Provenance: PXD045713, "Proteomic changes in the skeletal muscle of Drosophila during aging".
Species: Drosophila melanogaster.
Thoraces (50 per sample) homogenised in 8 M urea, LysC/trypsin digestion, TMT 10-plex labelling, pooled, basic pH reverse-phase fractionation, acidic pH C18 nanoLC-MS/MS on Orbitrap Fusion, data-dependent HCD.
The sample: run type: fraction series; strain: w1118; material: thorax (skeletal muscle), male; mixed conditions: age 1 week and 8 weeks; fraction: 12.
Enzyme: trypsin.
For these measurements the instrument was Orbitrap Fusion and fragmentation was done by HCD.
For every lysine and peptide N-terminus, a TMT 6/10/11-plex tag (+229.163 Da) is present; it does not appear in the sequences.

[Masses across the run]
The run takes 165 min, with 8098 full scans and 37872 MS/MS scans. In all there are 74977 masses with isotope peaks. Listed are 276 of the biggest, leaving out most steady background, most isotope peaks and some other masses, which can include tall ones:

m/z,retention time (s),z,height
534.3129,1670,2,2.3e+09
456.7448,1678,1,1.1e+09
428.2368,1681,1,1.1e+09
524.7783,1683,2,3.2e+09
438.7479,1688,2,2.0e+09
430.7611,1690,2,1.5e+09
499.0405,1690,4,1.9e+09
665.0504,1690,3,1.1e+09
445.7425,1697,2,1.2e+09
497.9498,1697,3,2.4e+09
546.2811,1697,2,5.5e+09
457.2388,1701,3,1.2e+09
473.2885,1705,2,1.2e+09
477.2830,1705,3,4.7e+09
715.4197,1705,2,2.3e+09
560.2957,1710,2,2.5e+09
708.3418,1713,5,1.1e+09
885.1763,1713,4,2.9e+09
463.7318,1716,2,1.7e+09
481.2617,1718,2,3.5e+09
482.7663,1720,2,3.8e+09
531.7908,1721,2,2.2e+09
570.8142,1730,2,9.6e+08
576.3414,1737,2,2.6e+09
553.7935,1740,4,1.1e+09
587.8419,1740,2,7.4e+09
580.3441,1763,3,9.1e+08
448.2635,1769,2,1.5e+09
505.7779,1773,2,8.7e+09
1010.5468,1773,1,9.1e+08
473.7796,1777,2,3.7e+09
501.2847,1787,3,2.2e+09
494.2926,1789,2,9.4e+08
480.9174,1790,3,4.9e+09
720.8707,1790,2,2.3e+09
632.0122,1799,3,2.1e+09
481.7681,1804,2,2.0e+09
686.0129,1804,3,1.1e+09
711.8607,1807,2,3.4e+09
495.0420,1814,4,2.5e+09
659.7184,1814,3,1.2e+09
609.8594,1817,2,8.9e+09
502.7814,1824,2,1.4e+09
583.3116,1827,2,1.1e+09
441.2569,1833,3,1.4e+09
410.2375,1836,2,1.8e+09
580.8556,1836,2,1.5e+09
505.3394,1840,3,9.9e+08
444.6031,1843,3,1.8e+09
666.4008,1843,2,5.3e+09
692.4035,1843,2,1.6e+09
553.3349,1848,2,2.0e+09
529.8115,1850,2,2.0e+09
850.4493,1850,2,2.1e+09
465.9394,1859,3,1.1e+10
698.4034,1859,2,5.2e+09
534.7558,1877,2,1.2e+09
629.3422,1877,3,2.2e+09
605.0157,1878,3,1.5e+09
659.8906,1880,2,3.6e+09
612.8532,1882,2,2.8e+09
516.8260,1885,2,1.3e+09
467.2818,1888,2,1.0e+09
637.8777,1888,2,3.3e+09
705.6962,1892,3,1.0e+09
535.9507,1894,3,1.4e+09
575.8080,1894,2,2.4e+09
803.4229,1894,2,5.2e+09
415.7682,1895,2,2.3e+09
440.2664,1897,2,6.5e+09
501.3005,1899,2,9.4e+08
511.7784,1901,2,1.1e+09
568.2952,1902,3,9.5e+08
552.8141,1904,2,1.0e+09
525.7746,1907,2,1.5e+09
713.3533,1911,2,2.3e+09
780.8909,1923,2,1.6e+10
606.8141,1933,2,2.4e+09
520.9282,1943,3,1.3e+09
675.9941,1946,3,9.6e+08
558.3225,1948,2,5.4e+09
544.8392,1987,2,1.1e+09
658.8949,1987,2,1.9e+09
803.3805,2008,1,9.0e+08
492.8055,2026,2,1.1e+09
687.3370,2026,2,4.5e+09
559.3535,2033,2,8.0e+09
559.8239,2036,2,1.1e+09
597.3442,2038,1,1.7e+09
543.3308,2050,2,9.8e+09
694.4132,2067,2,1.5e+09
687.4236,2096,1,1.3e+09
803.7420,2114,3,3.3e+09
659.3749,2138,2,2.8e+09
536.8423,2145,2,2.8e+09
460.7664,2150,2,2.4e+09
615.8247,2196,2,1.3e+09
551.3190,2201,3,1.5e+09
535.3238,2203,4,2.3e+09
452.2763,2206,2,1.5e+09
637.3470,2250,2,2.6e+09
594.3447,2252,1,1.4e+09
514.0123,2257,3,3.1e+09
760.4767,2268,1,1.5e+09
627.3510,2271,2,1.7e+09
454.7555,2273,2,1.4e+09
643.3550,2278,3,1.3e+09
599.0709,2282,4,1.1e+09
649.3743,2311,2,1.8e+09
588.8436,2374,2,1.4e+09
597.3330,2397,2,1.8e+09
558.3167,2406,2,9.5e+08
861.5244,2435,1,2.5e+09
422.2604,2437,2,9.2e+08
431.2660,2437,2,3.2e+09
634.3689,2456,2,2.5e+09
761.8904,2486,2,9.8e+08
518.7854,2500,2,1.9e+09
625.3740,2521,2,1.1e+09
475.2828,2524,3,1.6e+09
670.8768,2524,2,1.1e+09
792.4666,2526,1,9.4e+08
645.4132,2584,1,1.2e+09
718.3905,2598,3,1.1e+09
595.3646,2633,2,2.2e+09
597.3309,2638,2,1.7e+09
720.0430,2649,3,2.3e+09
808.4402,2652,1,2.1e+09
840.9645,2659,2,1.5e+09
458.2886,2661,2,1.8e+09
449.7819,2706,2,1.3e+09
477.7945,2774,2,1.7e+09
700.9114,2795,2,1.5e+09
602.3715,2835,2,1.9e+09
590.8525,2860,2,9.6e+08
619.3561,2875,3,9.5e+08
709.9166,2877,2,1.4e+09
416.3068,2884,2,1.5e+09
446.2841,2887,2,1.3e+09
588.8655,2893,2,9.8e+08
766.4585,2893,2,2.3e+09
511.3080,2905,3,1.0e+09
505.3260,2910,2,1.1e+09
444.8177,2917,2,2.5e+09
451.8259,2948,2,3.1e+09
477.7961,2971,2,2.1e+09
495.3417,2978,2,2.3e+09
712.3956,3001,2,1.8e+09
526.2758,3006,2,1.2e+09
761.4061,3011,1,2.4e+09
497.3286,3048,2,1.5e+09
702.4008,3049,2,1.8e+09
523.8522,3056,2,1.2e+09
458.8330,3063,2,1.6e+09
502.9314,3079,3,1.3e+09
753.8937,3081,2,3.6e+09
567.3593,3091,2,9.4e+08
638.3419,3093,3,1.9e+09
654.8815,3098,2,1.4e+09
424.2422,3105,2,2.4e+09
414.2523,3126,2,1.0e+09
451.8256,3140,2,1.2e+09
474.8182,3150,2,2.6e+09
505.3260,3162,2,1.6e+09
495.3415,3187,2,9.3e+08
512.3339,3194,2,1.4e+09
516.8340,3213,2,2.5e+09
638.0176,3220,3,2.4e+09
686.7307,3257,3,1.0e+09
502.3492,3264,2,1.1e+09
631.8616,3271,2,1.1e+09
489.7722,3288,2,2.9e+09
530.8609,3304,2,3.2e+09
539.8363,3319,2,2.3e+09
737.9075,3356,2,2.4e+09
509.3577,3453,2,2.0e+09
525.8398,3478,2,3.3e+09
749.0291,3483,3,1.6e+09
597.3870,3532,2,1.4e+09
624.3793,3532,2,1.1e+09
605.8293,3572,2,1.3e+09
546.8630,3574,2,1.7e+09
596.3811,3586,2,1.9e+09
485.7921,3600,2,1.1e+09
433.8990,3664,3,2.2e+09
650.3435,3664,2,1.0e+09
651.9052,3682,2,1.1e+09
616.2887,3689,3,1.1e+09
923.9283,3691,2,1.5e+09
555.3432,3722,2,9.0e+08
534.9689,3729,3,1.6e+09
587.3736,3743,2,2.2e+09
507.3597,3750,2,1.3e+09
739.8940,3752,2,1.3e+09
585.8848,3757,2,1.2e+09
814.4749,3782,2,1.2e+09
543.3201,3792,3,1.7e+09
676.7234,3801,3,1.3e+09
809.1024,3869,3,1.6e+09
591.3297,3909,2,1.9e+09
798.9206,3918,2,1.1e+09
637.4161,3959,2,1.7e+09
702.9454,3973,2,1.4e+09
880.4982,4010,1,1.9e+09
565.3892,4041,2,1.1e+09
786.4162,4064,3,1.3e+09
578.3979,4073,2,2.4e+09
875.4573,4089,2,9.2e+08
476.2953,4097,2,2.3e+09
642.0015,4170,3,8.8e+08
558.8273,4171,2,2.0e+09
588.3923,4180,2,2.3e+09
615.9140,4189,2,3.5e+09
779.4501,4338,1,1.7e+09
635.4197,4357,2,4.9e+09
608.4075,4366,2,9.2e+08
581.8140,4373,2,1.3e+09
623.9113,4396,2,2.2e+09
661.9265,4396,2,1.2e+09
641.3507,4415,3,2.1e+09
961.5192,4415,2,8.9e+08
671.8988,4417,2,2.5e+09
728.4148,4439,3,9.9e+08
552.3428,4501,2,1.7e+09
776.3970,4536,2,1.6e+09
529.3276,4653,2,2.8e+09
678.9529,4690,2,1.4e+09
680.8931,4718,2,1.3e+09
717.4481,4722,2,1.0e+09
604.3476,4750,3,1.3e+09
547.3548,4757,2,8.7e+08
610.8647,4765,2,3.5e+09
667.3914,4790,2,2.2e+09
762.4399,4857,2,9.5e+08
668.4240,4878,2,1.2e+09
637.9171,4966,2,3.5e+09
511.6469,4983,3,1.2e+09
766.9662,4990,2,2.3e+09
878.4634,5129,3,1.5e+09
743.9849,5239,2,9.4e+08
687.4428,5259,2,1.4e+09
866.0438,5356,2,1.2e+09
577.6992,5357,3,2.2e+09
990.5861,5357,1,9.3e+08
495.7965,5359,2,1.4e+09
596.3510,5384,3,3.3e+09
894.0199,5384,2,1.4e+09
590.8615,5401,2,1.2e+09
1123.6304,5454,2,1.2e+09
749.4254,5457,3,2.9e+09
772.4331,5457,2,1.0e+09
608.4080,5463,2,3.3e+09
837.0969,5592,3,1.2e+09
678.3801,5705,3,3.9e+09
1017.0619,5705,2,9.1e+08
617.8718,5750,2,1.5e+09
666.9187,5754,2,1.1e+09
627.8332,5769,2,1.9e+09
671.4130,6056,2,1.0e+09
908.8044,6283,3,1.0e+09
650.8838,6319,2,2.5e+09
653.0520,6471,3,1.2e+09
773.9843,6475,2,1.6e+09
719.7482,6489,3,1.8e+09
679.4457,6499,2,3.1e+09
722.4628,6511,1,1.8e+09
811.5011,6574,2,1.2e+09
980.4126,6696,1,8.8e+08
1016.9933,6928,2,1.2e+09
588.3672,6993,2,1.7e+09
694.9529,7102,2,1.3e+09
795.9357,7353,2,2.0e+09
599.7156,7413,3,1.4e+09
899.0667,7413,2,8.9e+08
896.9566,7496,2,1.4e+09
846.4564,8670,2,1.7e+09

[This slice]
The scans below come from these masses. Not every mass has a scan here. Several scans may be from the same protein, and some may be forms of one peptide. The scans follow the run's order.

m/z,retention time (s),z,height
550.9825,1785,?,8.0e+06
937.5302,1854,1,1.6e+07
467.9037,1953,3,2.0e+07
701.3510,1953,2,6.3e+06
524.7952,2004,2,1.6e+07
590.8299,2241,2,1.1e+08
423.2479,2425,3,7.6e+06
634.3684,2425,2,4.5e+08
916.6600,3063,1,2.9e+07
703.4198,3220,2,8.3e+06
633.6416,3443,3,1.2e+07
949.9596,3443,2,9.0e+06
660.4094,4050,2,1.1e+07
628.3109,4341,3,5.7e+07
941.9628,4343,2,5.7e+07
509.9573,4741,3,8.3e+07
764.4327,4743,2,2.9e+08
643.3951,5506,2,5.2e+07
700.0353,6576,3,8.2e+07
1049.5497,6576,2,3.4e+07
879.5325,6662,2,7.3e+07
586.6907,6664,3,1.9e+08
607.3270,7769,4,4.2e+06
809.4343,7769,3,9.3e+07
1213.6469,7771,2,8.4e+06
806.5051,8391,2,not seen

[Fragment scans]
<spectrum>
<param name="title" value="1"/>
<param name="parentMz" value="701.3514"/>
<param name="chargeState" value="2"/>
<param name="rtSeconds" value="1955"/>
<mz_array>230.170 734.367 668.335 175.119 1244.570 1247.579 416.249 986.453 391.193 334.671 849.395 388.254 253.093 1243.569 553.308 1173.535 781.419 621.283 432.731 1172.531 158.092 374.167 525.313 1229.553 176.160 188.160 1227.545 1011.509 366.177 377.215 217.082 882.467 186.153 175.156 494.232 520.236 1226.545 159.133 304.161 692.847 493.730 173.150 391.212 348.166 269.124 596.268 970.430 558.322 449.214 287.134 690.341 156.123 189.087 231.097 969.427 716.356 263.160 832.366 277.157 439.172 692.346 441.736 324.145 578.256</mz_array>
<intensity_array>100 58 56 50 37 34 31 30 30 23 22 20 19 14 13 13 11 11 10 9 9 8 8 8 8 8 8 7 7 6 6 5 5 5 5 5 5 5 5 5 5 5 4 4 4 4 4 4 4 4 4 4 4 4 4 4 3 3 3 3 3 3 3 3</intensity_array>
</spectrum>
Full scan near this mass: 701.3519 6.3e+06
Plausible peptides:
* WHDITESER	0.99
Annotation: 175.119 y1; 304.161 y2; 391.193 y3; 520.236 y4; 621.283 y5; 734.367 y6; 849.395 y7; 986.453 y8; 493.730 y8^2; 416.249 b1; 553.308 b2; 668.335 b3; 781.419 b4; 391.212 b4^2; 882.467 b5; 441.736 b5^2; 1011.509 b6; 158.092 y1-NH3; 287.134 y2-NH3; 374.167 y3-NH3; 716.356 y6-H2O; 832.366 y7-NH3; 969.427 y8-NH3; 432.731 b5-H2O^2; 388.254 a1; 525.313 a2; 692.346 p-H2O^2; 189.087 internal ES-CO; 217.082 internal ES; 231.097 internal TE; 253.093 internal HD; 366.177 internal HDI; 230.170 intact tag; 494.232 y8^2+i; 692.847 p-H2O^2+i; 970.430 y8-NH3+i

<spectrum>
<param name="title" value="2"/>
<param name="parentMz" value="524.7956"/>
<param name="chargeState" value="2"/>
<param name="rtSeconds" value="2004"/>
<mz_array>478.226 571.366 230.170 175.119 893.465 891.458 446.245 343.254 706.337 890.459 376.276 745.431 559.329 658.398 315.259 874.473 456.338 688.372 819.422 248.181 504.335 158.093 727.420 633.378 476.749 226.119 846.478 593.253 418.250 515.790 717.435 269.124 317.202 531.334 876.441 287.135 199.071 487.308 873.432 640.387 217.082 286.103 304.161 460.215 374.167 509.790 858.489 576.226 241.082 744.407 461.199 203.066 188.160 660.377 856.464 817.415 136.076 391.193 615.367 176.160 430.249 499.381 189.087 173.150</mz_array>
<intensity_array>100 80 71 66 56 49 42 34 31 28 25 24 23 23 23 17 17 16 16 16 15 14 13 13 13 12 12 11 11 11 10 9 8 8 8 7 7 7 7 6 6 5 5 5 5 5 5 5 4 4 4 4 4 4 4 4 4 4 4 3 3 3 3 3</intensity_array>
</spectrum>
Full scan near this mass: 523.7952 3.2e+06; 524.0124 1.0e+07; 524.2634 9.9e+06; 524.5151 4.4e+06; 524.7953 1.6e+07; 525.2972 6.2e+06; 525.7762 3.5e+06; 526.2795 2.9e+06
Plausible peptides:
* IIDSSER	0.99
Annotation: 175.119 y1; 304.161 y2; 391.193 y3; 478.226 y4; 593.253 y5; 706.337 y6; 343.254 b1; 456.338 b2; 571.366 b3; 658.398 b4; 745.431 b5; 874.473 b6; 158.093 y1-NH3; 287.135 y2-NH3; 374.167 y3-NH3; 460.215 y4-H2O; 461.199 y4-NH3; 576.226 y5-NH3; 640.387 b4-H2O; 727.420 b5-H2O; 856.464 b6-H2O; 315.259 a1; 717.435 a5; 846.478 a6; 515.790 p-H2O^2; 189.087 internal SE-CO; 199.071 internal SE-H2O; 203.066 internal DS; 217.082 internal SE; 230.170 intact tag

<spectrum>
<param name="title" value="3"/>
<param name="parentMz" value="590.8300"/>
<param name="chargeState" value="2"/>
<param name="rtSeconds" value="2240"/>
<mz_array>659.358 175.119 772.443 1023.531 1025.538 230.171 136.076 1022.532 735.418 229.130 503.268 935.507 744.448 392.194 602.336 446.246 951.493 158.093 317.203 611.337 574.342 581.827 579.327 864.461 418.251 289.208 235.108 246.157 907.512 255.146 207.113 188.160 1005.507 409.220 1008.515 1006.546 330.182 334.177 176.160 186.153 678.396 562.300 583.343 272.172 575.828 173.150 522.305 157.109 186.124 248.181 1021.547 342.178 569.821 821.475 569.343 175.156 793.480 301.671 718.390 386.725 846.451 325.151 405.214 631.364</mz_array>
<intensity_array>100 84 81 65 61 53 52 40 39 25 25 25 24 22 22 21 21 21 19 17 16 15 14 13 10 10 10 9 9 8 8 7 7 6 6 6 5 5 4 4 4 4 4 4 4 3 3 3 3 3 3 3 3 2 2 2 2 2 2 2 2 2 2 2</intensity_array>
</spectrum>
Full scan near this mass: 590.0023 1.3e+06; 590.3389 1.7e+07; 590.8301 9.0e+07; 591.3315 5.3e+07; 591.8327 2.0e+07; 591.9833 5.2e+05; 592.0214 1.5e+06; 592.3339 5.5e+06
Plausible peptides:
* SEGVGLYAR	0.99
Annotation: 175.119 y1; 246.157 y2; 409.220 y3; 522.305 y4; 579.327 y5; 678.396 y6; 735.418 y7; 864.461 y8; 317.203 b1; 446.246 b2; 503.268 b3; 602.336 b4; 659.358 b5; 772.443 b6; 935.507 b7; 1006.546 b8; 157.109 y1-H2O; 158.093 y1-NH3; 229.130 y2-NH3; 392.194 y3-NH3; 562.300 y5-NH3; 718.390 y7-NH3; 846.451 y8-H2O; 289.208 a1; 418.251 a2; 574.342 a4; 631.364 a5; 744.448 a6; 907.512 a7; 581.827 p-H2O^2; 207.113 internal YA-CO; 235.108 internal YA; 334.177 internal GLY; 405.214 internal GLYA; 136.076 Imm-Y; 230.171 intact tag

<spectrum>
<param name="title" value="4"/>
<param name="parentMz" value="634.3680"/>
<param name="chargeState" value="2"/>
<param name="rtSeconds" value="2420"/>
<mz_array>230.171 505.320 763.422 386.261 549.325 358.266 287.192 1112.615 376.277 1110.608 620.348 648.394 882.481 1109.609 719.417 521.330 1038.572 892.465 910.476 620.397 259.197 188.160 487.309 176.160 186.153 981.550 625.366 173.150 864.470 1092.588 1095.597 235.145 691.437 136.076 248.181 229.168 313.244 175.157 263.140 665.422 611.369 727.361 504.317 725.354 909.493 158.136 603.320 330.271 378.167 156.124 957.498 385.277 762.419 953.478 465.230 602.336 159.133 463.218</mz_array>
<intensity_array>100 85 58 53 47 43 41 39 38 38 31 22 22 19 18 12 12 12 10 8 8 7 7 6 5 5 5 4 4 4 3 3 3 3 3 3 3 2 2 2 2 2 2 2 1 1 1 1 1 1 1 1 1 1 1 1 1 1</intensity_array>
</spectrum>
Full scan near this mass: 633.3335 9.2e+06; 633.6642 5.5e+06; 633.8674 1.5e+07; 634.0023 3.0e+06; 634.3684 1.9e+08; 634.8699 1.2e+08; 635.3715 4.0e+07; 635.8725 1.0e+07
Plausible peptides:
* GVYVDEK	0.99
Annotation: 376.277 y1; 505.320 y2; 620.348 y3; 719.417 y4; 882.481 y5; 981.550 y6; 287.192 b1; 386.261 b2; 549.325 b3; 648.394 b4; 763.422 b5; 892.465 b6; 487.309 y2-H2O; 602.336 y3-H2O; 603.320 y3-NH3; 864.470 y5-H2O; 259.197 a1; 358.266 a2; 521.330 a3; 620.397 a4; 625.366 p-H2O^2; 235.145 internal VY-CO; 263.140 internal VY; 378.167 internal YVD; 136.076 Imm-Y; 230.171 intact tag

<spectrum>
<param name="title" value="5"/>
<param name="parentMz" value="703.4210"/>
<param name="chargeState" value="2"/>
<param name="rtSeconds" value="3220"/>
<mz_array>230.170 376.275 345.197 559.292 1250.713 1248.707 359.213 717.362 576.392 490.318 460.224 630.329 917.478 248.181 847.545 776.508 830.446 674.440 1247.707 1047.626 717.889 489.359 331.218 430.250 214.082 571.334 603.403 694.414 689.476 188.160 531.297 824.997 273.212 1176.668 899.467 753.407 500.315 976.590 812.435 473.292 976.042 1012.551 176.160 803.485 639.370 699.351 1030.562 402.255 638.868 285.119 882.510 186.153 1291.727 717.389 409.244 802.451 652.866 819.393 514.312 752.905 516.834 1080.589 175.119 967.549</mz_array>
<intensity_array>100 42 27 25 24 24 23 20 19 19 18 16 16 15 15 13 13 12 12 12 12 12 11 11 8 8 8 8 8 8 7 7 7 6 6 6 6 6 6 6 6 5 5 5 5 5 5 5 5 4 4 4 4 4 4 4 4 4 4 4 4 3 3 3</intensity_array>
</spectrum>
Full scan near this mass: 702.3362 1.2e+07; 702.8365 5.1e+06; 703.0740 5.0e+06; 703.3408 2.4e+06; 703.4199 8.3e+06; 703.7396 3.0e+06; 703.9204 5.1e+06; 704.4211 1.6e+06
Plausible peptides:
* EAEASLSLK	0.99
Annotation: 376.275 y1; 489.359 y2; 576.392 y3; 689.476 y4; 776.508 y5; 847.545 y6; 976.590 y7; 1047.626 y8; 359.213 b1; 430.250 b2; 559.292 b3; 630.329 b4; 717.362 b5; 830.446 b6; 917.478 b7; 1030.562 b8; 699.351 b5-H2O; 812.435 b6-H2O; 899.467 b7-H2O; 1012.551 b8-H2O; 331.218 a1; 402.255 a2; 531.297 a3; 802.451 a6; 694.414 p-H2O^2; 230.170 intact tag

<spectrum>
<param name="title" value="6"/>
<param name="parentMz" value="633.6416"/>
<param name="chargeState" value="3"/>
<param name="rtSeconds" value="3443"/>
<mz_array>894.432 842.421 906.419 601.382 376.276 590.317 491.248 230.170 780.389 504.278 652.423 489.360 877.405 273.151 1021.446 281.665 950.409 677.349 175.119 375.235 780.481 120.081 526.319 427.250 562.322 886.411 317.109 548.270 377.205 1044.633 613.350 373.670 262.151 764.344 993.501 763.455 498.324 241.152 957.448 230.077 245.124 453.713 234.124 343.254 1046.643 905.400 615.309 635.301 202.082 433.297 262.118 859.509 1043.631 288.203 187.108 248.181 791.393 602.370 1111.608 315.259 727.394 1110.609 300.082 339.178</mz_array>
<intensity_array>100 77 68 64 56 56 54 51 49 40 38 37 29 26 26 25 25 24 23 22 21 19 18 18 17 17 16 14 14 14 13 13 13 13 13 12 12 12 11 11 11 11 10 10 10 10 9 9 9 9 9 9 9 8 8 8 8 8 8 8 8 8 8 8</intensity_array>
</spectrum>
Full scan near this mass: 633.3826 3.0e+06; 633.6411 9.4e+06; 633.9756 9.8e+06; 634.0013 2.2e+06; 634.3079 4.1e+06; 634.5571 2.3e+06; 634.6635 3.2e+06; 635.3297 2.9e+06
Plausible peptides:
* M(+15.99)NVSNDVNFEELSR	0.99
Annotation: 175.119 y1; 262.151 y2; 375.235 y3; 504.278 y4; 780.389 y6; 894.432 y7; 993.501 y8; 377.205 b1; 491.248 b2; 590.317 b3; 677.349 b4; 791.393 b5; 906.419 b6; 245.124 y2-NH3; 615.309 y5-H2O; 877.405 y7-NH3; 427.250 b2-CH4SO; 526.319 b3-CH4SO; 613.350 b4-CH4SO; 727.394 b5-CH4SO; 842.421 b6-CH4SO; 562.322 a3; 187.108 internal VS; 202.082 internal SN; 230.077 internal ND; 234.124 internal NF-CO; 262.118 internal NF; 317.109 internal SND; 120.081 Imm-F; 230.170 intact tag
Apparently also in the isolation window: GNM(+15.99)SEADAVQYIK (3+), giving 376.276 y1; 489.360 y2; 548.270 b3; 635.301 b4; 652.423 y3; 764.344 b5; 780.481 y4; 950.409 b7; 1021.446 b8

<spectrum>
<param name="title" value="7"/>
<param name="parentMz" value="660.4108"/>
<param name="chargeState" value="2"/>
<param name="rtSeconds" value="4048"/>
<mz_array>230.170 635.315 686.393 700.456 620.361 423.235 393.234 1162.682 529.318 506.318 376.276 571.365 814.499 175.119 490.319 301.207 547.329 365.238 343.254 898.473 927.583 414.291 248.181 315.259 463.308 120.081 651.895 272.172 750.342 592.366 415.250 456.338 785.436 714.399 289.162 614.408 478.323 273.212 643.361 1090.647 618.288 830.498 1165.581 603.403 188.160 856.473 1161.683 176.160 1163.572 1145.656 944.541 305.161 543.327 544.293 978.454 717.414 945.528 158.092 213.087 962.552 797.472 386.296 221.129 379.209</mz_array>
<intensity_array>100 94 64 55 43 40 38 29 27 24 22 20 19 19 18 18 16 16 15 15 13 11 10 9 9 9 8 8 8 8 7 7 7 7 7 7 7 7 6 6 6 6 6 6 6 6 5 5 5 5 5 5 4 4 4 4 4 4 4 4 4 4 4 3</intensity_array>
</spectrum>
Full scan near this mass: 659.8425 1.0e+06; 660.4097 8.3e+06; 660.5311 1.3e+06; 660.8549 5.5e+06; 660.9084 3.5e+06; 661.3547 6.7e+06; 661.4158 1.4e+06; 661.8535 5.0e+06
Plausible peptides:
* YLNPLNK	0.99
Annotation: 376.276 y1; 490.319 y2; 603.403 y3; 700.456 y4; 814.499 y5; 927.583 y6; 393.234 b1; 506.318 b2; 620.361 b3; 717.414 b4; 830.498 b5; 944.541 b6; 797.472 y5-NH3; 365.238 a1; 478.323 a2; 592.366 a3; 651.895 p-NH3^2; 230.170 intact tag

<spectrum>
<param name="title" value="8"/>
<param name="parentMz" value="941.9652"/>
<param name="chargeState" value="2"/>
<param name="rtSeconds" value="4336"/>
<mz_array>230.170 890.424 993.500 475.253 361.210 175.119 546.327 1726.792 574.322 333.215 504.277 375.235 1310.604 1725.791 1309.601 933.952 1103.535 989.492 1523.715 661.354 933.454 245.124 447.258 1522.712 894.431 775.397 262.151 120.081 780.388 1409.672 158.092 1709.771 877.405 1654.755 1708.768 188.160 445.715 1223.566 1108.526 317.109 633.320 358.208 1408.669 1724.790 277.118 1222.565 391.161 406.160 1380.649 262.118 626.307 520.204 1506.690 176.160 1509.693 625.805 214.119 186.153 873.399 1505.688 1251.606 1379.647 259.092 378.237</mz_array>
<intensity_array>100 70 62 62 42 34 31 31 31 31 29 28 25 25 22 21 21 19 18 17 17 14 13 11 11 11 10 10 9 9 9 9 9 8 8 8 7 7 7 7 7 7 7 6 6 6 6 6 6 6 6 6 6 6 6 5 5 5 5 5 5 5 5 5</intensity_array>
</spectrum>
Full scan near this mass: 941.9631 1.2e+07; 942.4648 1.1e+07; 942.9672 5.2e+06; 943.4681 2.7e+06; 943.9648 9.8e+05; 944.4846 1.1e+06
Compared with scan 6, this peptide measures about 15.99 Da lighter. Shared peaks include that scan's y1, y2, y3, y4, y6, y7 and y8. Moved by the same mass: scan 6's b1 to 361.210, b2 to 475.253, b3 to 574.322, b4 to 661.354, b5 to 775.397.
Plausible peptides:
* MNVSNDVNFEELSR	0.99
Annotation: 175.119 y1; 262.151 y2; 375.235 y3; 504.277 y4; 633.320 y5; 780.388 y6; 894.431 y7; 993.500 y8; 1108.526 y9; 1222.565 y10; 1309.601 y11; 1408.669 y12; 1522.712 y13; 361.210 b1; 475.253 b2; 574.322 b3; 661.354 b4; 775.397 b5; 890.424 b6; 989.492 b7; 1103.535 b8; 1379.647 b10; 158.092 y1-NH3; 245.124 y2-NH3; 358.208 y3-NH3; 877.405 y7-NH3; 1505.688 y13-NH3; 873.399 b6-NH3; 333.215 a1; 447.258 a2; 546.327 a3; 933.454 p-NH3^2; 214.119 internal NV; 259.092 internal EE; 262.118 internal NF; 277.118 internal FE; 317.109 internal SND; 391.161 internal NFE; 406.160 internal FEE; 520.204 internal NFEE; 120.081 Imm-F; 230.170 intact tag; 933.952 p-NH3^2+i; 1223.566 y10+i; 1310.604 y11+i; 1380.649 b10+i; 1409.672 y12+i; 1506.690 y13-NH3+i; 1523.715 y13+i

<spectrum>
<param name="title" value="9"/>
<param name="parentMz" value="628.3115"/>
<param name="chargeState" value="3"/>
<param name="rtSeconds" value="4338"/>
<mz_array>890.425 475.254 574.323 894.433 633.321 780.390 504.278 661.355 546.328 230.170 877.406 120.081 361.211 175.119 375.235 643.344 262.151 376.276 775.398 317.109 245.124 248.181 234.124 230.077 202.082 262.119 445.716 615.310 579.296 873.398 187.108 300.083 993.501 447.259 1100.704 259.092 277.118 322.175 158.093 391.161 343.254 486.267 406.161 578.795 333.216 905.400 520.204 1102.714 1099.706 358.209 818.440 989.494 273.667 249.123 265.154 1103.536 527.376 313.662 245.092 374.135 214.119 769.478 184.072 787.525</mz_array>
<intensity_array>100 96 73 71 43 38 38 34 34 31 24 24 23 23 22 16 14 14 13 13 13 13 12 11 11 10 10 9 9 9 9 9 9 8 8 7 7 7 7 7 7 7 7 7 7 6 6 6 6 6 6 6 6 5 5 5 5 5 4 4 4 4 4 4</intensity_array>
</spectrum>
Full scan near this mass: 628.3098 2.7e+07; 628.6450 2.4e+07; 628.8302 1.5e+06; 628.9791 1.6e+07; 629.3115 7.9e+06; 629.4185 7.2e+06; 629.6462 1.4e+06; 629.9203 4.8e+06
Same neutral mass as scan 8, at another charge and at about the same time. The peaks in common include that scan's y1, y2, y3, y4, y5, y6, y7 and y8.
Plausible peptides:
* MNVSNDVNFEELSR	0.99
Annotation: 175.119 y1; 262.151 y2; 375.235 y3; 504.278 y4; 633.321 y5; 780.390 y6; 894.433 y7; 993.501 y8; 361.211 b1; 475.254 b2; 574.323 b3; 661.355 b4; 775.398 b5; 890.425 b6; 989.494 b7; 1103.536 b8; 158.093 y1-NH3; 245.124 y2-NH3; 358.209 y3-NH3; 486.267 y4-H2O; 615.310 y5-H2O; 877.406 y7-NH3; 643.344 b4-H2O; 873.398 b6-NH3; 333.216 a1; 447.259 a2; 546.328 a3; 184.072 internal SN-H2O; 187.108 internal VS; 202.082 internal SN; 214.119 internal NV; 230.077 internal ND; 234.124 internal NF-CO; 249.123 internal FE-CO; 259.092 internal EE; 262.119 internal NF; 277.118 internal FE; 317.109 internal SND; 391.161 internal NFE; 406.161 internal FEE; 520.204 internal NFEE; 120.081 Imm-F; 230.170 intact tag

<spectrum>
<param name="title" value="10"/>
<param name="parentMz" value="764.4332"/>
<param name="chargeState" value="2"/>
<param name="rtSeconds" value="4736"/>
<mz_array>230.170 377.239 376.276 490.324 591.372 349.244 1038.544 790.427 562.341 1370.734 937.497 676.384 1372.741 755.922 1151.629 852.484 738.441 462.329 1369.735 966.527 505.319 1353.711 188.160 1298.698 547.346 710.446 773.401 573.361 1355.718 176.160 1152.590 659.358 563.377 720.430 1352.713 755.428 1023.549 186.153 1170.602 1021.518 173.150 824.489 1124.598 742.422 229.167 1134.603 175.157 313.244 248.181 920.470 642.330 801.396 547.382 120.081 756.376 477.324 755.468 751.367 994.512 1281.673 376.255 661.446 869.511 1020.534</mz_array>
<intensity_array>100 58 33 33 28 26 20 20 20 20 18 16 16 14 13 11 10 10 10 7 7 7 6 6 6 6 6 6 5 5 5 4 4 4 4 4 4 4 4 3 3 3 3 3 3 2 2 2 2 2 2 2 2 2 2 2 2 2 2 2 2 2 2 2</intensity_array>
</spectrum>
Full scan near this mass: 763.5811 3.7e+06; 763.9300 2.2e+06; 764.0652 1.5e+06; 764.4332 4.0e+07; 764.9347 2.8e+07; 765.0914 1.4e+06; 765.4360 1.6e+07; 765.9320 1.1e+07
Plausible peptides:
* FLTFNNGEK	0.99
Annotation: 376.276 y1; 505.319 y2; 562.341 y3; 676.384 y4; 790.427 y5; 937.497 y6; 1038.544 y7; 1151.629 y8; 377.239 b1; 490.324 b2; 591.372 b3; 738.441 b4; 852.484 b5; 966.527 b6; 1023.549 b7; 1152.590 b8; 659.358 y4-NH3; 773.401 y5-NH3; 920.470 y6-NH3; 1020.534 y7-H2O; 1021.518 y7-NH3; 1134.603 y8-NH3; 573.361 b3-H2O; 720.430 b4-H2O; 349.244 a1; 462.329 a2; 563.377 a3; 710.446 a4; 824.489 a5; 1124.598 a8; 755.428 p-H2O^2; 755.922 p-NH3^2; 120.081 Imm-F; 230.170 intact tag

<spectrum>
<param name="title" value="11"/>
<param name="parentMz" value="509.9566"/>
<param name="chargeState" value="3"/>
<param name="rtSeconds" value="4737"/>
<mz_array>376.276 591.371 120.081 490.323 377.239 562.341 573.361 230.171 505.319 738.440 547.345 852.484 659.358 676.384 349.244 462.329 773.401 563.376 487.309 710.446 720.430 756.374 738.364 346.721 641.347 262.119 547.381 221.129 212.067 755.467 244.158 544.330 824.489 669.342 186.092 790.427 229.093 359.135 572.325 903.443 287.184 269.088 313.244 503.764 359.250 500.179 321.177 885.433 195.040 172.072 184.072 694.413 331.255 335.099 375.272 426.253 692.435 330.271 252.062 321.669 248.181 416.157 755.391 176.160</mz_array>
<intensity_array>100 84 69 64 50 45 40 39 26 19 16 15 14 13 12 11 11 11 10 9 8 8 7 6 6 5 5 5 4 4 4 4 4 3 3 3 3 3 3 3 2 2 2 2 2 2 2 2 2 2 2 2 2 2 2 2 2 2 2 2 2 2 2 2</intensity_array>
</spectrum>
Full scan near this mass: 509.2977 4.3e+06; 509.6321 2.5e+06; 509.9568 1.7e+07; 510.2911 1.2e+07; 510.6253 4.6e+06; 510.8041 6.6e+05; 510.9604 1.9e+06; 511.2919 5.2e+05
The same neutral mass as scan 10, in a different charge state and at about the same time. Shared peaks include that scan's b3, b4, b5, y1, y2, y3, y4 and y5.
Plausible peptides:
* FLTFNNGEK	0.99
Annotation: 376.276 y1; 505.319 y2; 562.341 y3; 676.384 y4; 790.427 y5; 377.239 b1; 490.323 b2; 591.371 b3; 738.440 b4; 852.484 b5; 359.250 y1-NH3; 487.309 y2-H2O; 244.158 y2-H2O^2; 544.330 y3-H2O; 659.358 y4-NH3; 773.401 y5-NH3; 573.361 b3-H2O; 720.430 b4-H2O; 349.244 a1; 462.329 a2; 563.376 a3; 710.446 a4; 824.489 a5; 172.072 internal NG; 229.093 internal NN; 262.119 internal FN; 120.081 Imm-F; 230.171 intact tag

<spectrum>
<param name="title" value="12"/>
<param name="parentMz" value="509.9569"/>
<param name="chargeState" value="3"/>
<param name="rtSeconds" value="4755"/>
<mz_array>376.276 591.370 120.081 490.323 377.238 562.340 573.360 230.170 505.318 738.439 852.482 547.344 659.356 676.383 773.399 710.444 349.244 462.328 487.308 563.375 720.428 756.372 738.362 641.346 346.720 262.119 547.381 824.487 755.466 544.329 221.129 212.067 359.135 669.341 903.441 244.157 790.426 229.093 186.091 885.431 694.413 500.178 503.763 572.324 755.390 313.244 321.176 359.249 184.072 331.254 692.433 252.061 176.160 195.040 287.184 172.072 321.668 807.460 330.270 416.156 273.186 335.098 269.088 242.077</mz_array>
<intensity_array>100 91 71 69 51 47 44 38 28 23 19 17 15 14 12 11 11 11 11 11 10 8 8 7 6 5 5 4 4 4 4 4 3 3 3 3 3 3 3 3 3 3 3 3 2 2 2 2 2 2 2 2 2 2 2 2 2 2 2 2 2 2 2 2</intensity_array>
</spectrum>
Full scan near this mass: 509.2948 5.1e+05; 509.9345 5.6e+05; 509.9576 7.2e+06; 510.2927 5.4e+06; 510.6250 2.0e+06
Same precursor as scan 11 and at about the same time. Shared peaks include that scan's b3, b4, b5, y1, y2, y3, y4 and y5.
Plausible peptides:
* FLTFNNGEK	0.99
Annotation: 376.276 y1; 505.318 y2; 562.340 y3; 676.383 y4; 790.426 y5; 377.238 b1; 490.323 b2; 591.370 b3; 738.439 b4; 852.482 b5; 359.249 y1-NH3; 487.308 y2-H2O; 244.157 y2-H2O^2; 544.329 y3-H2O; 659.356 y4-NH3; 773.399 y5-NH3; 573.360 b3-H2O; 720.428 b4-H2O; 349.244 a1; 462.328 a2; 563.375 a3; 710.444 a4; 824.487 a5; 172.072 internal NG; 229.093 internal NN; 262.119 internal FN; 120.081 Imm-F; 230.170 intact tag

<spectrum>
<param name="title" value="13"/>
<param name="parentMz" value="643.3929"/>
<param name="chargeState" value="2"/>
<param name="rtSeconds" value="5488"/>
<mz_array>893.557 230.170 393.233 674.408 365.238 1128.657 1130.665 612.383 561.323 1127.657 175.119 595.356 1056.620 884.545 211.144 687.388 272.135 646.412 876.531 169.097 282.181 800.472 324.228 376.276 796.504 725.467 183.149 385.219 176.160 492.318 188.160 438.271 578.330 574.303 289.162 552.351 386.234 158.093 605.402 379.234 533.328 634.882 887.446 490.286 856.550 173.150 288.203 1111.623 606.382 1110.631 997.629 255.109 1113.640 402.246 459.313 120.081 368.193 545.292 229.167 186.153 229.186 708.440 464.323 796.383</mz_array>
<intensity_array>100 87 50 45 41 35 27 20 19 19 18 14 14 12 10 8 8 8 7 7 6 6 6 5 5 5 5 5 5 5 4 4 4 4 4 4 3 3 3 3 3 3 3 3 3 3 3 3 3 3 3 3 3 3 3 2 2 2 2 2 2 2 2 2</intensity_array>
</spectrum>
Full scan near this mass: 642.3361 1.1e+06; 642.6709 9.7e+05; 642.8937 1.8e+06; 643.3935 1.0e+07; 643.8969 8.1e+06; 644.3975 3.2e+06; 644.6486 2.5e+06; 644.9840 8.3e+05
Plausible peptides:
* YPALPLLNR	0.99
Annotation: 175.119 y1; 289.162 y2; 402.246 y3; 612.383 y5; 725.467 y6; 796.504 y7; 893.557 y8; 393.233 b1; 490.286 b2; 561.323 b3; 674.408 b4; 884.545 b6; 997.629 b7; 158.093 y1-NH3; 272.135 y2-NH3; 385.219 y3-NH3; 595.356 y5-NH3; 708.440 y6-NH3; 876.531 y8-NH3; 365.238 a1; 533.328 a3; 646.412 a4; 856.550 a6; 634.882 p-NH3^2; 169.097 internal PA; 183.149 internal LP-CO; 211.144 internal LP; 282.181 internal PAL; 324.228 internal LPL; 379.234 internal PALP; 438.271 internal PLLN; 492.318 internal PALPL; 605.402 internal PALPLL; 230.170 intact tag

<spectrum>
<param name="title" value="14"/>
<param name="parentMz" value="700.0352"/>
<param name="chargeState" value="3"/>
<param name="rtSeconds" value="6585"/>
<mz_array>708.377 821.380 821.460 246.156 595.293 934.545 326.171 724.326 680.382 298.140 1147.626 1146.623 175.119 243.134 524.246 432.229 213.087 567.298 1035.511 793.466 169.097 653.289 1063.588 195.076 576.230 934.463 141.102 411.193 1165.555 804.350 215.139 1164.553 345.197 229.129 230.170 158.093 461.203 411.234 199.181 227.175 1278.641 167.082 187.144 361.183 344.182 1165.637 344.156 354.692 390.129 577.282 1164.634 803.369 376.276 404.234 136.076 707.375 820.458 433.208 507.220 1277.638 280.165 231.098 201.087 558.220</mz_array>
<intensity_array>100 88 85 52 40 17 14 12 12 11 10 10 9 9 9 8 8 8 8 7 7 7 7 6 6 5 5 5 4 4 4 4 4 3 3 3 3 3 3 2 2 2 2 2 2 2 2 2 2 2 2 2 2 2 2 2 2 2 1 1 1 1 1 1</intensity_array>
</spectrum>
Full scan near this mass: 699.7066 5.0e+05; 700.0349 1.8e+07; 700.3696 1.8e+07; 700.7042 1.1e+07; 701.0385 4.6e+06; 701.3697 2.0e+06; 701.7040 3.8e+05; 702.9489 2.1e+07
Plausible peptides:
* DSYLILETLPAEYDAR	0.99
Annotation: 175.119 y1; 246.156 y2; 361.183 y3; 524.246 y4; 653.289 y5; 724.326 y6; 821.380 y7; 411.193 y7^2; 934.463 y8; 1035.511 y9; 1164.553 y10; 1277.638 y11; 345.197 b1; 432.229 b2; 595.293 b3; 708.377 b4; 821.460 b5; 934.545 b6; 1063.588 b7; 1164.634 b8; 158.093 y1-NH3; 229.129 y2-NH3; 344.156 y3-NH3; 507.220 y4-NH3; 803.369 y7-H2O; 804.350 y7-NH3; 577.282 b3-H2O; 1146.623 b8-H2O; 404.234 a2; 567.298 a3; 680.382 a4; 793.466 a5; 141.102 internal PA-CO; 169.097 internal PA; 187.144 internal TL-CO; 199.181 internal LI-CO; 201.087 internal AE; 213.087 internal ET-H2O; 215.139 internal TL; 227.175 internal LI; 231.098 internal ET; 243.134 internal LE; 298.140 internal PAE; 326.171 internal LET-H2O; 344.182 internal LET; 461.203 internal PAEY; 576.230 internal PAEYD; 136.076 Imm-Y; 230.170 intact tag; 1147.626 b8-H2O+i; 1165.555 y10+i; 1165.637 b8+i

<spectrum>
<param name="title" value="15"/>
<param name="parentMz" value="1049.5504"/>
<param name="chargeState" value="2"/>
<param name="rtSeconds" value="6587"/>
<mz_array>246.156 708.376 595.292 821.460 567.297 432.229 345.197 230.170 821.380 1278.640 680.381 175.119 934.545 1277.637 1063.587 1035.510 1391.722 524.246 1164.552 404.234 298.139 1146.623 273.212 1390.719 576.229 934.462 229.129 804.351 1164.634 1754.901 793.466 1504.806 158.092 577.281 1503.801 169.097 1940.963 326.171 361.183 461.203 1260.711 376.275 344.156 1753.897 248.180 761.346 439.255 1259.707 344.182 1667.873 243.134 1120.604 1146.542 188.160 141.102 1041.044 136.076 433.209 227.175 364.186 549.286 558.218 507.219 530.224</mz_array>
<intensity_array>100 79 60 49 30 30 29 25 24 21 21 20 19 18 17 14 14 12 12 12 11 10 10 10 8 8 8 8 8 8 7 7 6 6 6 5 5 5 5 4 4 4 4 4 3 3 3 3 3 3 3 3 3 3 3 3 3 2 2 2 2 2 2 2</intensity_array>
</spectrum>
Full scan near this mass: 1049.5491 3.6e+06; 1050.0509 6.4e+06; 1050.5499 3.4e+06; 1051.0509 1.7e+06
The same neutral mass as scan 14, at another charge and at about the same time. The peaks in common include that scan's y2, y3, y4, y7, y8, y9, y10 and y11.
Plausible peptides:
* DSYLILETLPAEYDAR	0.99
Annotation: 175.119 y1; 246.156 y2; 361.183 y3; 524.246 y4; 821.380 y7; 934.462 y8; 1035.510 y9; 1164.552 y10; 1277.637 y11; 1390.719 y12; 1503.801 y13; 1753.897 y15; 345.197 b1; 432.229 b2; 595.292 b3; 708.376 b4; 821.460 b5; 934.545 b6; 1063.587 b7; 1164.634 b8; 158.092 y1-NH3; 229.129 y2-NH3; 344.156 y3-NH3; 507.219 y4-NH3; 804.351 y7-NH3; 1146.542 y10-H2O; 577.281 b3-H2O; 1146.623 b8-H2O; 1259.707 b9-H2O; 404.234 a2; 567.297 a3; 680.381 a4; 793.466 a5; 1041.044 p-NH3^2; 141.102 internal PA-CO; 169.097 internal PA; 227.175 internal LI; 243.134 internal LE; 298.139 internal PAE; 326.171 internal LET-H2O; 344.182 internal LET; 364.186 internal SYL; 461.203 internal PAEY; 576.229 internal PAEYD; 136.076 Imm-Y; 230.170 intact tag; 1260.711 b9-H2O+i; 1278.640 y11+i; 1391.722 y12+i; 1504.806 y13+i

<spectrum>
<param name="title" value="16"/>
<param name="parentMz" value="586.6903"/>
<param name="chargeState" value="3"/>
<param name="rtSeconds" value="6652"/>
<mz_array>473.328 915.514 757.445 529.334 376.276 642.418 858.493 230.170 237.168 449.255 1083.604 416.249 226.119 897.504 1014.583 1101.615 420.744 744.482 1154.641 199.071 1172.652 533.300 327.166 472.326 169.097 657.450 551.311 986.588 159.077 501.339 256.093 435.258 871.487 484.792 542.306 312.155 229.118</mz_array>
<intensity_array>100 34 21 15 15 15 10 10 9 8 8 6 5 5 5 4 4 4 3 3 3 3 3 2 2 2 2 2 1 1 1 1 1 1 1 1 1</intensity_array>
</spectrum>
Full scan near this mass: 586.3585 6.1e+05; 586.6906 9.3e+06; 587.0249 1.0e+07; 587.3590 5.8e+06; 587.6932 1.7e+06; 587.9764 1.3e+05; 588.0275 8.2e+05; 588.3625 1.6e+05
Plausible peptides:
* WIIDTGVSAIPK	0.99
Annotation: 376.276 y1; 473.328 y2; 237.168 y2^2; 657.450 y4; 744.482 y5; 416.249 b1; 529.334 b2; 642.418 b3; 757.445 b4; 858.493 b5; 915.514 b6; 1014.583 b7; 1101.615 b8; 1172.652 b9; 897.504 b6-H2O; 1083.604 b8-H2O; 1154.641 b9-H2O; 501.339 a2; 986.588 a7; 159.077 internal TG; 229.118 internal ID; 230.170 intact tag

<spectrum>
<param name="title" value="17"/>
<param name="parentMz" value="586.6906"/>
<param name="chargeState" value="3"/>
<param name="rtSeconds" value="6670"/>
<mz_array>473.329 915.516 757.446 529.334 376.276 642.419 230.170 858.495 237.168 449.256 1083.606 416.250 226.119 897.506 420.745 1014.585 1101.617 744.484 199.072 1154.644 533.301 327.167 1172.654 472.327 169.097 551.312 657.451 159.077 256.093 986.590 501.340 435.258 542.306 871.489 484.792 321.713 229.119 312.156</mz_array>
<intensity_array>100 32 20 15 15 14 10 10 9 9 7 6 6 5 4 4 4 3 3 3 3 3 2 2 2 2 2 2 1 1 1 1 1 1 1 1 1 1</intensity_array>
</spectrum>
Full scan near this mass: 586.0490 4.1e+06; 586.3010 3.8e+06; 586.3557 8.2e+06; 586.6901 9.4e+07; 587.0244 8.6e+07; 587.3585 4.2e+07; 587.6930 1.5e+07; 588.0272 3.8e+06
The same precursor as scan 16 and at about the same time. The peaks in common include scan 16's b7, b8, b9, y1, y2, y2^2, y4 and y5.
Plausible peptides:
* WIIDTGVSAIPK	0.99
Annotation: 376.276 y1; 473.329 y2; 237.168 y2^2; 657.451 y4; 744.484 y5; 416.250 b1; 529.334 b2; 642.419 b3; 757.446 b4; 858.495 b5; 915.516 b6; 1014.585 b7; 1101.617 b8; 1172.654 b9; 897.506 b6-H2O; 1083.606 b8-H2O; 1154.644 b9-H2O; 501.340 a2; 986.590 a7; 159.077 internal TG; 229.119 internal ID; 230.170 intact tag

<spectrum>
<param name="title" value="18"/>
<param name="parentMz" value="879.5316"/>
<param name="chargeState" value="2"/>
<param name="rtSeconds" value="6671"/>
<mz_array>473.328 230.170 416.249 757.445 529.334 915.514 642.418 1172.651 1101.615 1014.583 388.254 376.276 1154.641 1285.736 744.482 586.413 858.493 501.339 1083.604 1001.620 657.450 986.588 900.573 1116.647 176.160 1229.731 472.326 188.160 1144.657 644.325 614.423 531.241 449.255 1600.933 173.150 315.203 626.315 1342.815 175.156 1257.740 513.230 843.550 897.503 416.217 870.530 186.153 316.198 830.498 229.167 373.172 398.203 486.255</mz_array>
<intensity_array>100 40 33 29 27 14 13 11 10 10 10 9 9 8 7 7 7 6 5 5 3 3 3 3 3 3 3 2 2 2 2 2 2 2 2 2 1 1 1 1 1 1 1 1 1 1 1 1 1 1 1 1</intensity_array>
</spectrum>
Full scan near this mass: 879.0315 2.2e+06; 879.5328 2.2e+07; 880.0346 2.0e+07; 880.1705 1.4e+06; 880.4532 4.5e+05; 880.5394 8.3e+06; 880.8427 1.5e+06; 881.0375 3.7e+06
The same neutral mass as scan 16, at another charge and at about the same time. Recurring here: scan 16's b6, b7, b8, b9, y1, y2, y4 and y5.
Plausible peptides:
* WIIDTGVSAIPK	0.99
Annotation: 376.276 y1; 473.328 y2; 586.413 y3; 657.450 y4; 744.482 y5; 843.550 y6; 900.573 y7; 1001.620 y8; 1116.647 y9; 1229.731 y10; 1342.815 y11; 416.249 b1; 529.334 b2; 642.418 b3; 757.445 b4; 858.493 b5; 915.514 b6; 1014.583 b7; 1101.615 b8; 1172.651 b9; 1285.736 b10; 897.503 b6-H2O; 1083.604 b8-H2O; 1154.641 b9-H2O; 388.254 a1; 501.339 a2; 614.423 a3; 830.498 a5; 986.588 a7; 1144.657 a9; 1257.740 a10; 870.530 p-H2O^2; 373.172 internal DTGV; 230.170 intact tag

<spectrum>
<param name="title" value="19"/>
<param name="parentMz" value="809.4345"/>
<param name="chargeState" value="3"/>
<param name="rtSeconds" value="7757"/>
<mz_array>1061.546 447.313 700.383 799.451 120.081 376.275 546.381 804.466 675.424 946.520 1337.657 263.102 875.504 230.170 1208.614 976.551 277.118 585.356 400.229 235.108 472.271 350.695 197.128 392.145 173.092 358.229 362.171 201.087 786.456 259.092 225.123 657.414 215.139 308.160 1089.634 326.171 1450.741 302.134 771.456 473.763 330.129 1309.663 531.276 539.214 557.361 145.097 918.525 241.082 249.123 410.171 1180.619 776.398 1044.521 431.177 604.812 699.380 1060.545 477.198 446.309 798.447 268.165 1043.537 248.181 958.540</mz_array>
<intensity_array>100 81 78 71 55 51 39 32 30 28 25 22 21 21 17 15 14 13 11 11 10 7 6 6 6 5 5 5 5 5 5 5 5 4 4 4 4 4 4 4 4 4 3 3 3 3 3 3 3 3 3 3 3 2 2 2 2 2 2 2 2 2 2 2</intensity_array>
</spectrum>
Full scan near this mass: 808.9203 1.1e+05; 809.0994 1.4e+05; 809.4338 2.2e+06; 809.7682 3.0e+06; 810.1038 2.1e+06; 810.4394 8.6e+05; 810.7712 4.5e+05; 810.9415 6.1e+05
Plausible peptides:
* QNLDVFDFELTAEEVAK	0.99
Annotation: 376.275 y1; 447.313 y2; 546.381 y3; 675.424 y4; 804.466 y5; 875.504 y6; 976.551 y7; 1089.634 y8; 358.229 b1; 472.271 b2; 585.356 b3; 700.383 b4; 799.451 b5; 946.520 b6; 1061.546 b7; 1208.614 b8; 1337.657 b9; 1450.741 b10; 657.414 y4-H2O; 786.456 y5-H2O; 958.540 y7-H2O; 1043.537 b7-H2O; 1044.521 b7-NH3; 557.361 a3; 771.456 a5; 918.525 a6; 1180.619 a8; 1309.663 a9; 145.097 internal TA-CO; 173.092 internal TA; 197.128 internal LT-H2O; 201.087 internal AE; 215.139 internal LT; 235.108 internal FD-CO; 241.082 internal EE-H2O; 249.123 internal FE-CO; 259.092 internal EE; 263.102 internal FD; 277.118 internal FE; 302.134 internal TAE; 330.129 internal AEE; 362.171 internal DVF; 392.145 internal DFE; 410.171 internal FDF; 431.177 internal TAEE; 477.198 internal DVFD; 539.214 internal FDFE; 120.081 Imm-F; 230.170 intact tag

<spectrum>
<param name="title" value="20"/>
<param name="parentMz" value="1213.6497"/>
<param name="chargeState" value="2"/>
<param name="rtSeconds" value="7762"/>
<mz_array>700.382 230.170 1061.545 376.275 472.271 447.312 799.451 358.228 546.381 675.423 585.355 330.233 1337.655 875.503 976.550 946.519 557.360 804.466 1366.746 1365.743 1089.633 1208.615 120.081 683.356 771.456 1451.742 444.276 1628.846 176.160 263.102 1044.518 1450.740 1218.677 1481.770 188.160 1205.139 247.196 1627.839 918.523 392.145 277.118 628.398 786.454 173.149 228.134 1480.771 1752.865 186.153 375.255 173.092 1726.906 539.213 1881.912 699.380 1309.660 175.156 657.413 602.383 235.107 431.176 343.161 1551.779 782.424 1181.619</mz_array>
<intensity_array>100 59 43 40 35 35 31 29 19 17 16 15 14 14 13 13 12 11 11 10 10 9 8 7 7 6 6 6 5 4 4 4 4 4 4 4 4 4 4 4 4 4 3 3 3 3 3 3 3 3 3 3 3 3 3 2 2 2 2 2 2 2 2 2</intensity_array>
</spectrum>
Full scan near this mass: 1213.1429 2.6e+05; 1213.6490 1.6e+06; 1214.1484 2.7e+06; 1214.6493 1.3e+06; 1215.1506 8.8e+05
Same neutral mass as scan 19, in a different charge state and at about the same time. Shared peaks include that scan's y1, y2, y3, y4, y5, y6, y7 and y8.
Plausible peptides:
* QNLDVFDFELTAEEVAK	0.99
Annotation: 376.275 y1; 447.312 y2; 546.381 y3; 675.423 y4; 804.466 y5; 875.503 y6; 976.550 y7; 1089.633 y8; 1218.677 y9; 1365.743 y10; 1480.771 y11; 1627.839 y12; 1726.906 y13; 358.228 b1; 472.271 b2; 585.355 b3; 700.382 b4; 799.451 b5; 946.519 b6; 1061.545 b7; 1208.615 b8; 1337.655 b9; 1450.740 b10; 1551.779 b11; 657.413 y4-H2O; 786.454 y5-H2O; 683.356 b4-NH3; 782.424 b5-NH3; 1044.518 b7-NH3; 330.233 a1; 444.276 a2; 557.360 a3; 771.456 a5; 918.523 a6; 1309.660 a9; 1205.139 p-NH3^2; 173.092 internal TA; 228.134 internal NL; 235.107 internal FD-CO; 263.102 internal FD; 277.118 internal FE; 343.161 internal NLD; 392.145 internal DFE; 431.176 internal TAEE; 539.213 internal FDFE; 120.081 Imm-F; 230.170 intact tag; 1366.746 y10+i; 1451.742 b10+i; 1481.770 y11+i; 1628.846 y12+i

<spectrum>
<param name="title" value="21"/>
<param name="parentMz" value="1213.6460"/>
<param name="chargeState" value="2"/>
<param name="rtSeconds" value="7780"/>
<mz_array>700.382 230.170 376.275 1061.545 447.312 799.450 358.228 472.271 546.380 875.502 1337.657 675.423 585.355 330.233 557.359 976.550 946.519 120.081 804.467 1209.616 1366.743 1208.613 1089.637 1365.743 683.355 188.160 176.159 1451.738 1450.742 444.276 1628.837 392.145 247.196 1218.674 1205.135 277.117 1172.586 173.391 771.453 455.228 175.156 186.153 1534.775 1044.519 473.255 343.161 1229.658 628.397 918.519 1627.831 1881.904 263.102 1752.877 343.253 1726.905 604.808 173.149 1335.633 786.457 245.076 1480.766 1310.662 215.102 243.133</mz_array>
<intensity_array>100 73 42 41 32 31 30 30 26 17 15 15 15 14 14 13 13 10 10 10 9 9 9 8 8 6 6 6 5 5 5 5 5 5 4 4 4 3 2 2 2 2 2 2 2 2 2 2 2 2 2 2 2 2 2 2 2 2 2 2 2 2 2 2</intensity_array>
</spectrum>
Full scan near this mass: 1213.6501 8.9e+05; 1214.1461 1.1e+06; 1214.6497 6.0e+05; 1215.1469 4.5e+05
The same neutral mass as scan 19, at another charge and at about the same time. Recurring here: that scan's y1, y2, y3, y4, y5, y6, y7 and y8.
Plausible peptides:
* QNLDVFDFELTAEEVAK	0.99
Annotation: 376.275 y1; 447.312 y2; 546.380 y3; 675.423 y4; 804.467 y5; 875.502 y6; 976.550 y7; 1089.637 y8; 1218.674 y9; 1365.743 y10; 1480.766 y11; 1627.831 y12; 1726.905 y13; 358.228 b1; 472.271 b2; 585.355 b3; 700.382 b4; 799.450 b5; 946.519 b6; 1061.545 b7; 1208.613 b8; 1337.657 b9; 1450.742 b10; 786.457 y5-H2O; 683.355 b4-NH3; 1044.519 b7-NH3; 330.233 a1; 444.276 a2; 557.359 a3; 771.453 a5; 918.519 a6; 1205.135 p-NH3^2; 215.102 internal DV; 243.133 internal EL; 263.102 internal FD; 277.117 internal FE; 343.161 internal NLD; 392.145 internal DFE; 120.081 Imm-F; 230.170 intact tag; 1209.616 b8+i; 1366.743 y10+i; 1451.738 b10+i

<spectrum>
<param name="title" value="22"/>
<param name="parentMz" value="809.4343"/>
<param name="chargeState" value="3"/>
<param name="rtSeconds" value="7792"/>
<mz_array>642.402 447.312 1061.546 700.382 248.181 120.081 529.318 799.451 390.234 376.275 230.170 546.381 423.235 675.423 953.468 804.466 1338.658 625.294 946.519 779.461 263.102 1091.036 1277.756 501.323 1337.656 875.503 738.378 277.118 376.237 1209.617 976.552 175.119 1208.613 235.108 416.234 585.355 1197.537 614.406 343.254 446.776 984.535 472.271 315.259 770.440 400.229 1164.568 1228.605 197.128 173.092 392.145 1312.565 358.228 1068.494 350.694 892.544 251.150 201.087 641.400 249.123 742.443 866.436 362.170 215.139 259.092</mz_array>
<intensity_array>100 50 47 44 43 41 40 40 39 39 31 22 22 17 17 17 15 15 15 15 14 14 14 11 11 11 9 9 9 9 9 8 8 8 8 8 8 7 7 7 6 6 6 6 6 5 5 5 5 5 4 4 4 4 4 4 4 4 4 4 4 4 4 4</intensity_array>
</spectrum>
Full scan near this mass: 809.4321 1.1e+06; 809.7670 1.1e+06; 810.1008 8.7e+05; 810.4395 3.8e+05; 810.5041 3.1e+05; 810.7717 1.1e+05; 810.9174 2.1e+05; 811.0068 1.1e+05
The same precursor as scan 19. The peaks in common include scan 19's b9, y1, y2, y3, y4, y5, y6 and y7.
Plausible peptides:
* QNLDVFDFELTAEEVAK	0.99
Annotation: 376.275 y1; 447.312 y2; 546.381 y3; 675.423 y4; 804.466 y5; 875.503 y6; 976.552 y7; 358.228 b1; 472.271 b2; 585.355 b3; 700.382 b4; 799.451 b5; 946.519 b6; 1061.546 b7; 1208.613 b8; 1337.656 b9; 173.092 internal TA; 197.128 internal LT-H2O; 201.087 internal AE; 215.139 internal LT; 235.108 internal FD-CO; 249.123 internal FE-CO; 259.092 internal EE; 263.102 internal FD; 277.118 internal FE; 362.170 internal DVF; 392.145 internal DFE; 120.081 Imm-F; 230.170 intact tag; 1209.617 b8+i; 1338.658 b9+i

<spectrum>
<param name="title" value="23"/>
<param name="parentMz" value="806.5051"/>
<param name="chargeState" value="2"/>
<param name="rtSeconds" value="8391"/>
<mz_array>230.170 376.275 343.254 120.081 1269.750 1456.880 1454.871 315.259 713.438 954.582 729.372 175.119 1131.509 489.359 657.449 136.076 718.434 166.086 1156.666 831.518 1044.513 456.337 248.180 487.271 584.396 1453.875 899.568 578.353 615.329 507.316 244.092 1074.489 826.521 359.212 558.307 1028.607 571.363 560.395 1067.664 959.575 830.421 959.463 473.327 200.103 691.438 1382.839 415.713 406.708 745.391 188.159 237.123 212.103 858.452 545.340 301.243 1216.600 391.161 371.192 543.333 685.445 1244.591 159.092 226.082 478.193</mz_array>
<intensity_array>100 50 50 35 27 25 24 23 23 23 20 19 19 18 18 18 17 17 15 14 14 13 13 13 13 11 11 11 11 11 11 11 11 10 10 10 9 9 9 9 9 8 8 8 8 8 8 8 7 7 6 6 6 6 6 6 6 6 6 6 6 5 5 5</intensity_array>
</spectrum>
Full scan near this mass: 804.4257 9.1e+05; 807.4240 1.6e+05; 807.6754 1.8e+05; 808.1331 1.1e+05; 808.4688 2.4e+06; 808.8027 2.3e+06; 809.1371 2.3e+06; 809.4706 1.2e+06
Plausible peptides:
* ILQELQLLSAVR	0.99
Annotation: 175.119 y1; 545.340 y5; 899.568 y8; 1028.607 y9; 1156.666 y10; 1269.750 y11; 343.254 b1; 456.337 b2; 584.396 b3; 713.438 b4; 826.521 b5; 954.582 b6; 1067.664 b7; 315.259 a1; 685.445 a4; 371.192 internal LQE; 230.170 intact tag

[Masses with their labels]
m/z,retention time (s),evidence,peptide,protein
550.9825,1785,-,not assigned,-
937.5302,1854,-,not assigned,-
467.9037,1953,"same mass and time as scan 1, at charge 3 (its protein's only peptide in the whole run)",WHDITESER,CG4646 (rests on one peptide)
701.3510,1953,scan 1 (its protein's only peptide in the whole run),WHDITESER,CG4646 (rests on one peptide)
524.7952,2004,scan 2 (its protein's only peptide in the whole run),IIDSSER,psidin (rests on one peptide)
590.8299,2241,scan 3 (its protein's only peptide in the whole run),SEGVGLYAR,Sirt4 (rests on one peptide)
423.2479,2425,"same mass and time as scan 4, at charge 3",GVYVDEK,Cyp6d5
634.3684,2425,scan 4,GVYVDEK,Cyp6d5
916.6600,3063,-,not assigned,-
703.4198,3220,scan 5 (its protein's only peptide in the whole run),EAEASLSLK,Evi5 (rests on one peptide)
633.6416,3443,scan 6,M(+15.99)NVSNDVNFEELSR,Rpt5
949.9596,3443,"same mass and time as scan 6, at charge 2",M(+15.99)NVSNDVNFEELSR,Rpt5
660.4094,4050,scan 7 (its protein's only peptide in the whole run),YLNPLNK,Qsox2 (rests on one peptide)
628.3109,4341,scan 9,MNVSNDVNFEELSR,Rpt5
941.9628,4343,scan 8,MNVSNDVNFEELSR,Rpt5
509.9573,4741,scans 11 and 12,FLTFNNGEK,Ar5
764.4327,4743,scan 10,FLTFNNGEK,Ar5
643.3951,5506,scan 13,YPALPLLNR,Cyp6d5
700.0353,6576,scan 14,DSYLILETLPAEYDAR,Rpt5
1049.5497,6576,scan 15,DSYLILETLPAEYDAR,Rpt5
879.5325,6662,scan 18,WIIDTGVSAIPK,Ar5
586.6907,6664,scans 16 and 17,WIIDTGVSAIPK,Ar5
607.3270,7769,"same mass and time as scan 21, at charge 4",QNLDVFDFELTAEEVAK,Ar5
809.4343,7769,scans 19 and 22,QNLDVFDFELTAEEVAK,Ar5
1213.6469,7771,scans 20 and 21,QNLDVFDFELTAEEVAK,Ar5
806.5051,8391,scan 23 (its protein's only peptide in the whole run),ILQELQLLSAVR,Nuak (rests on one peptide)

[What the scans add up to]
- Scans 4 and 13: 2 peptides of Probable cytochrome P450 6d5 (Cyp6d5, Q9VFP1). These scans cover residues 101-107 and 377-385 of its 508 residues.
- Scans 6, 8, 9, 14 and 15: 2 peptides of 26S proteasome regulatory complex subunit p50 (Rpt5, Q9V3V6). These scans cover residues 145-160 and 362-375 of its 428 residues.
- Scans 10, 11, 12, 16, 17, 18, 19, 20, 21 and 22: 3 peptides of LD24679p (Ar5, Q9VHX4). These scans cover residues 6-14, 260-271 and 280-296 of its 329 residues.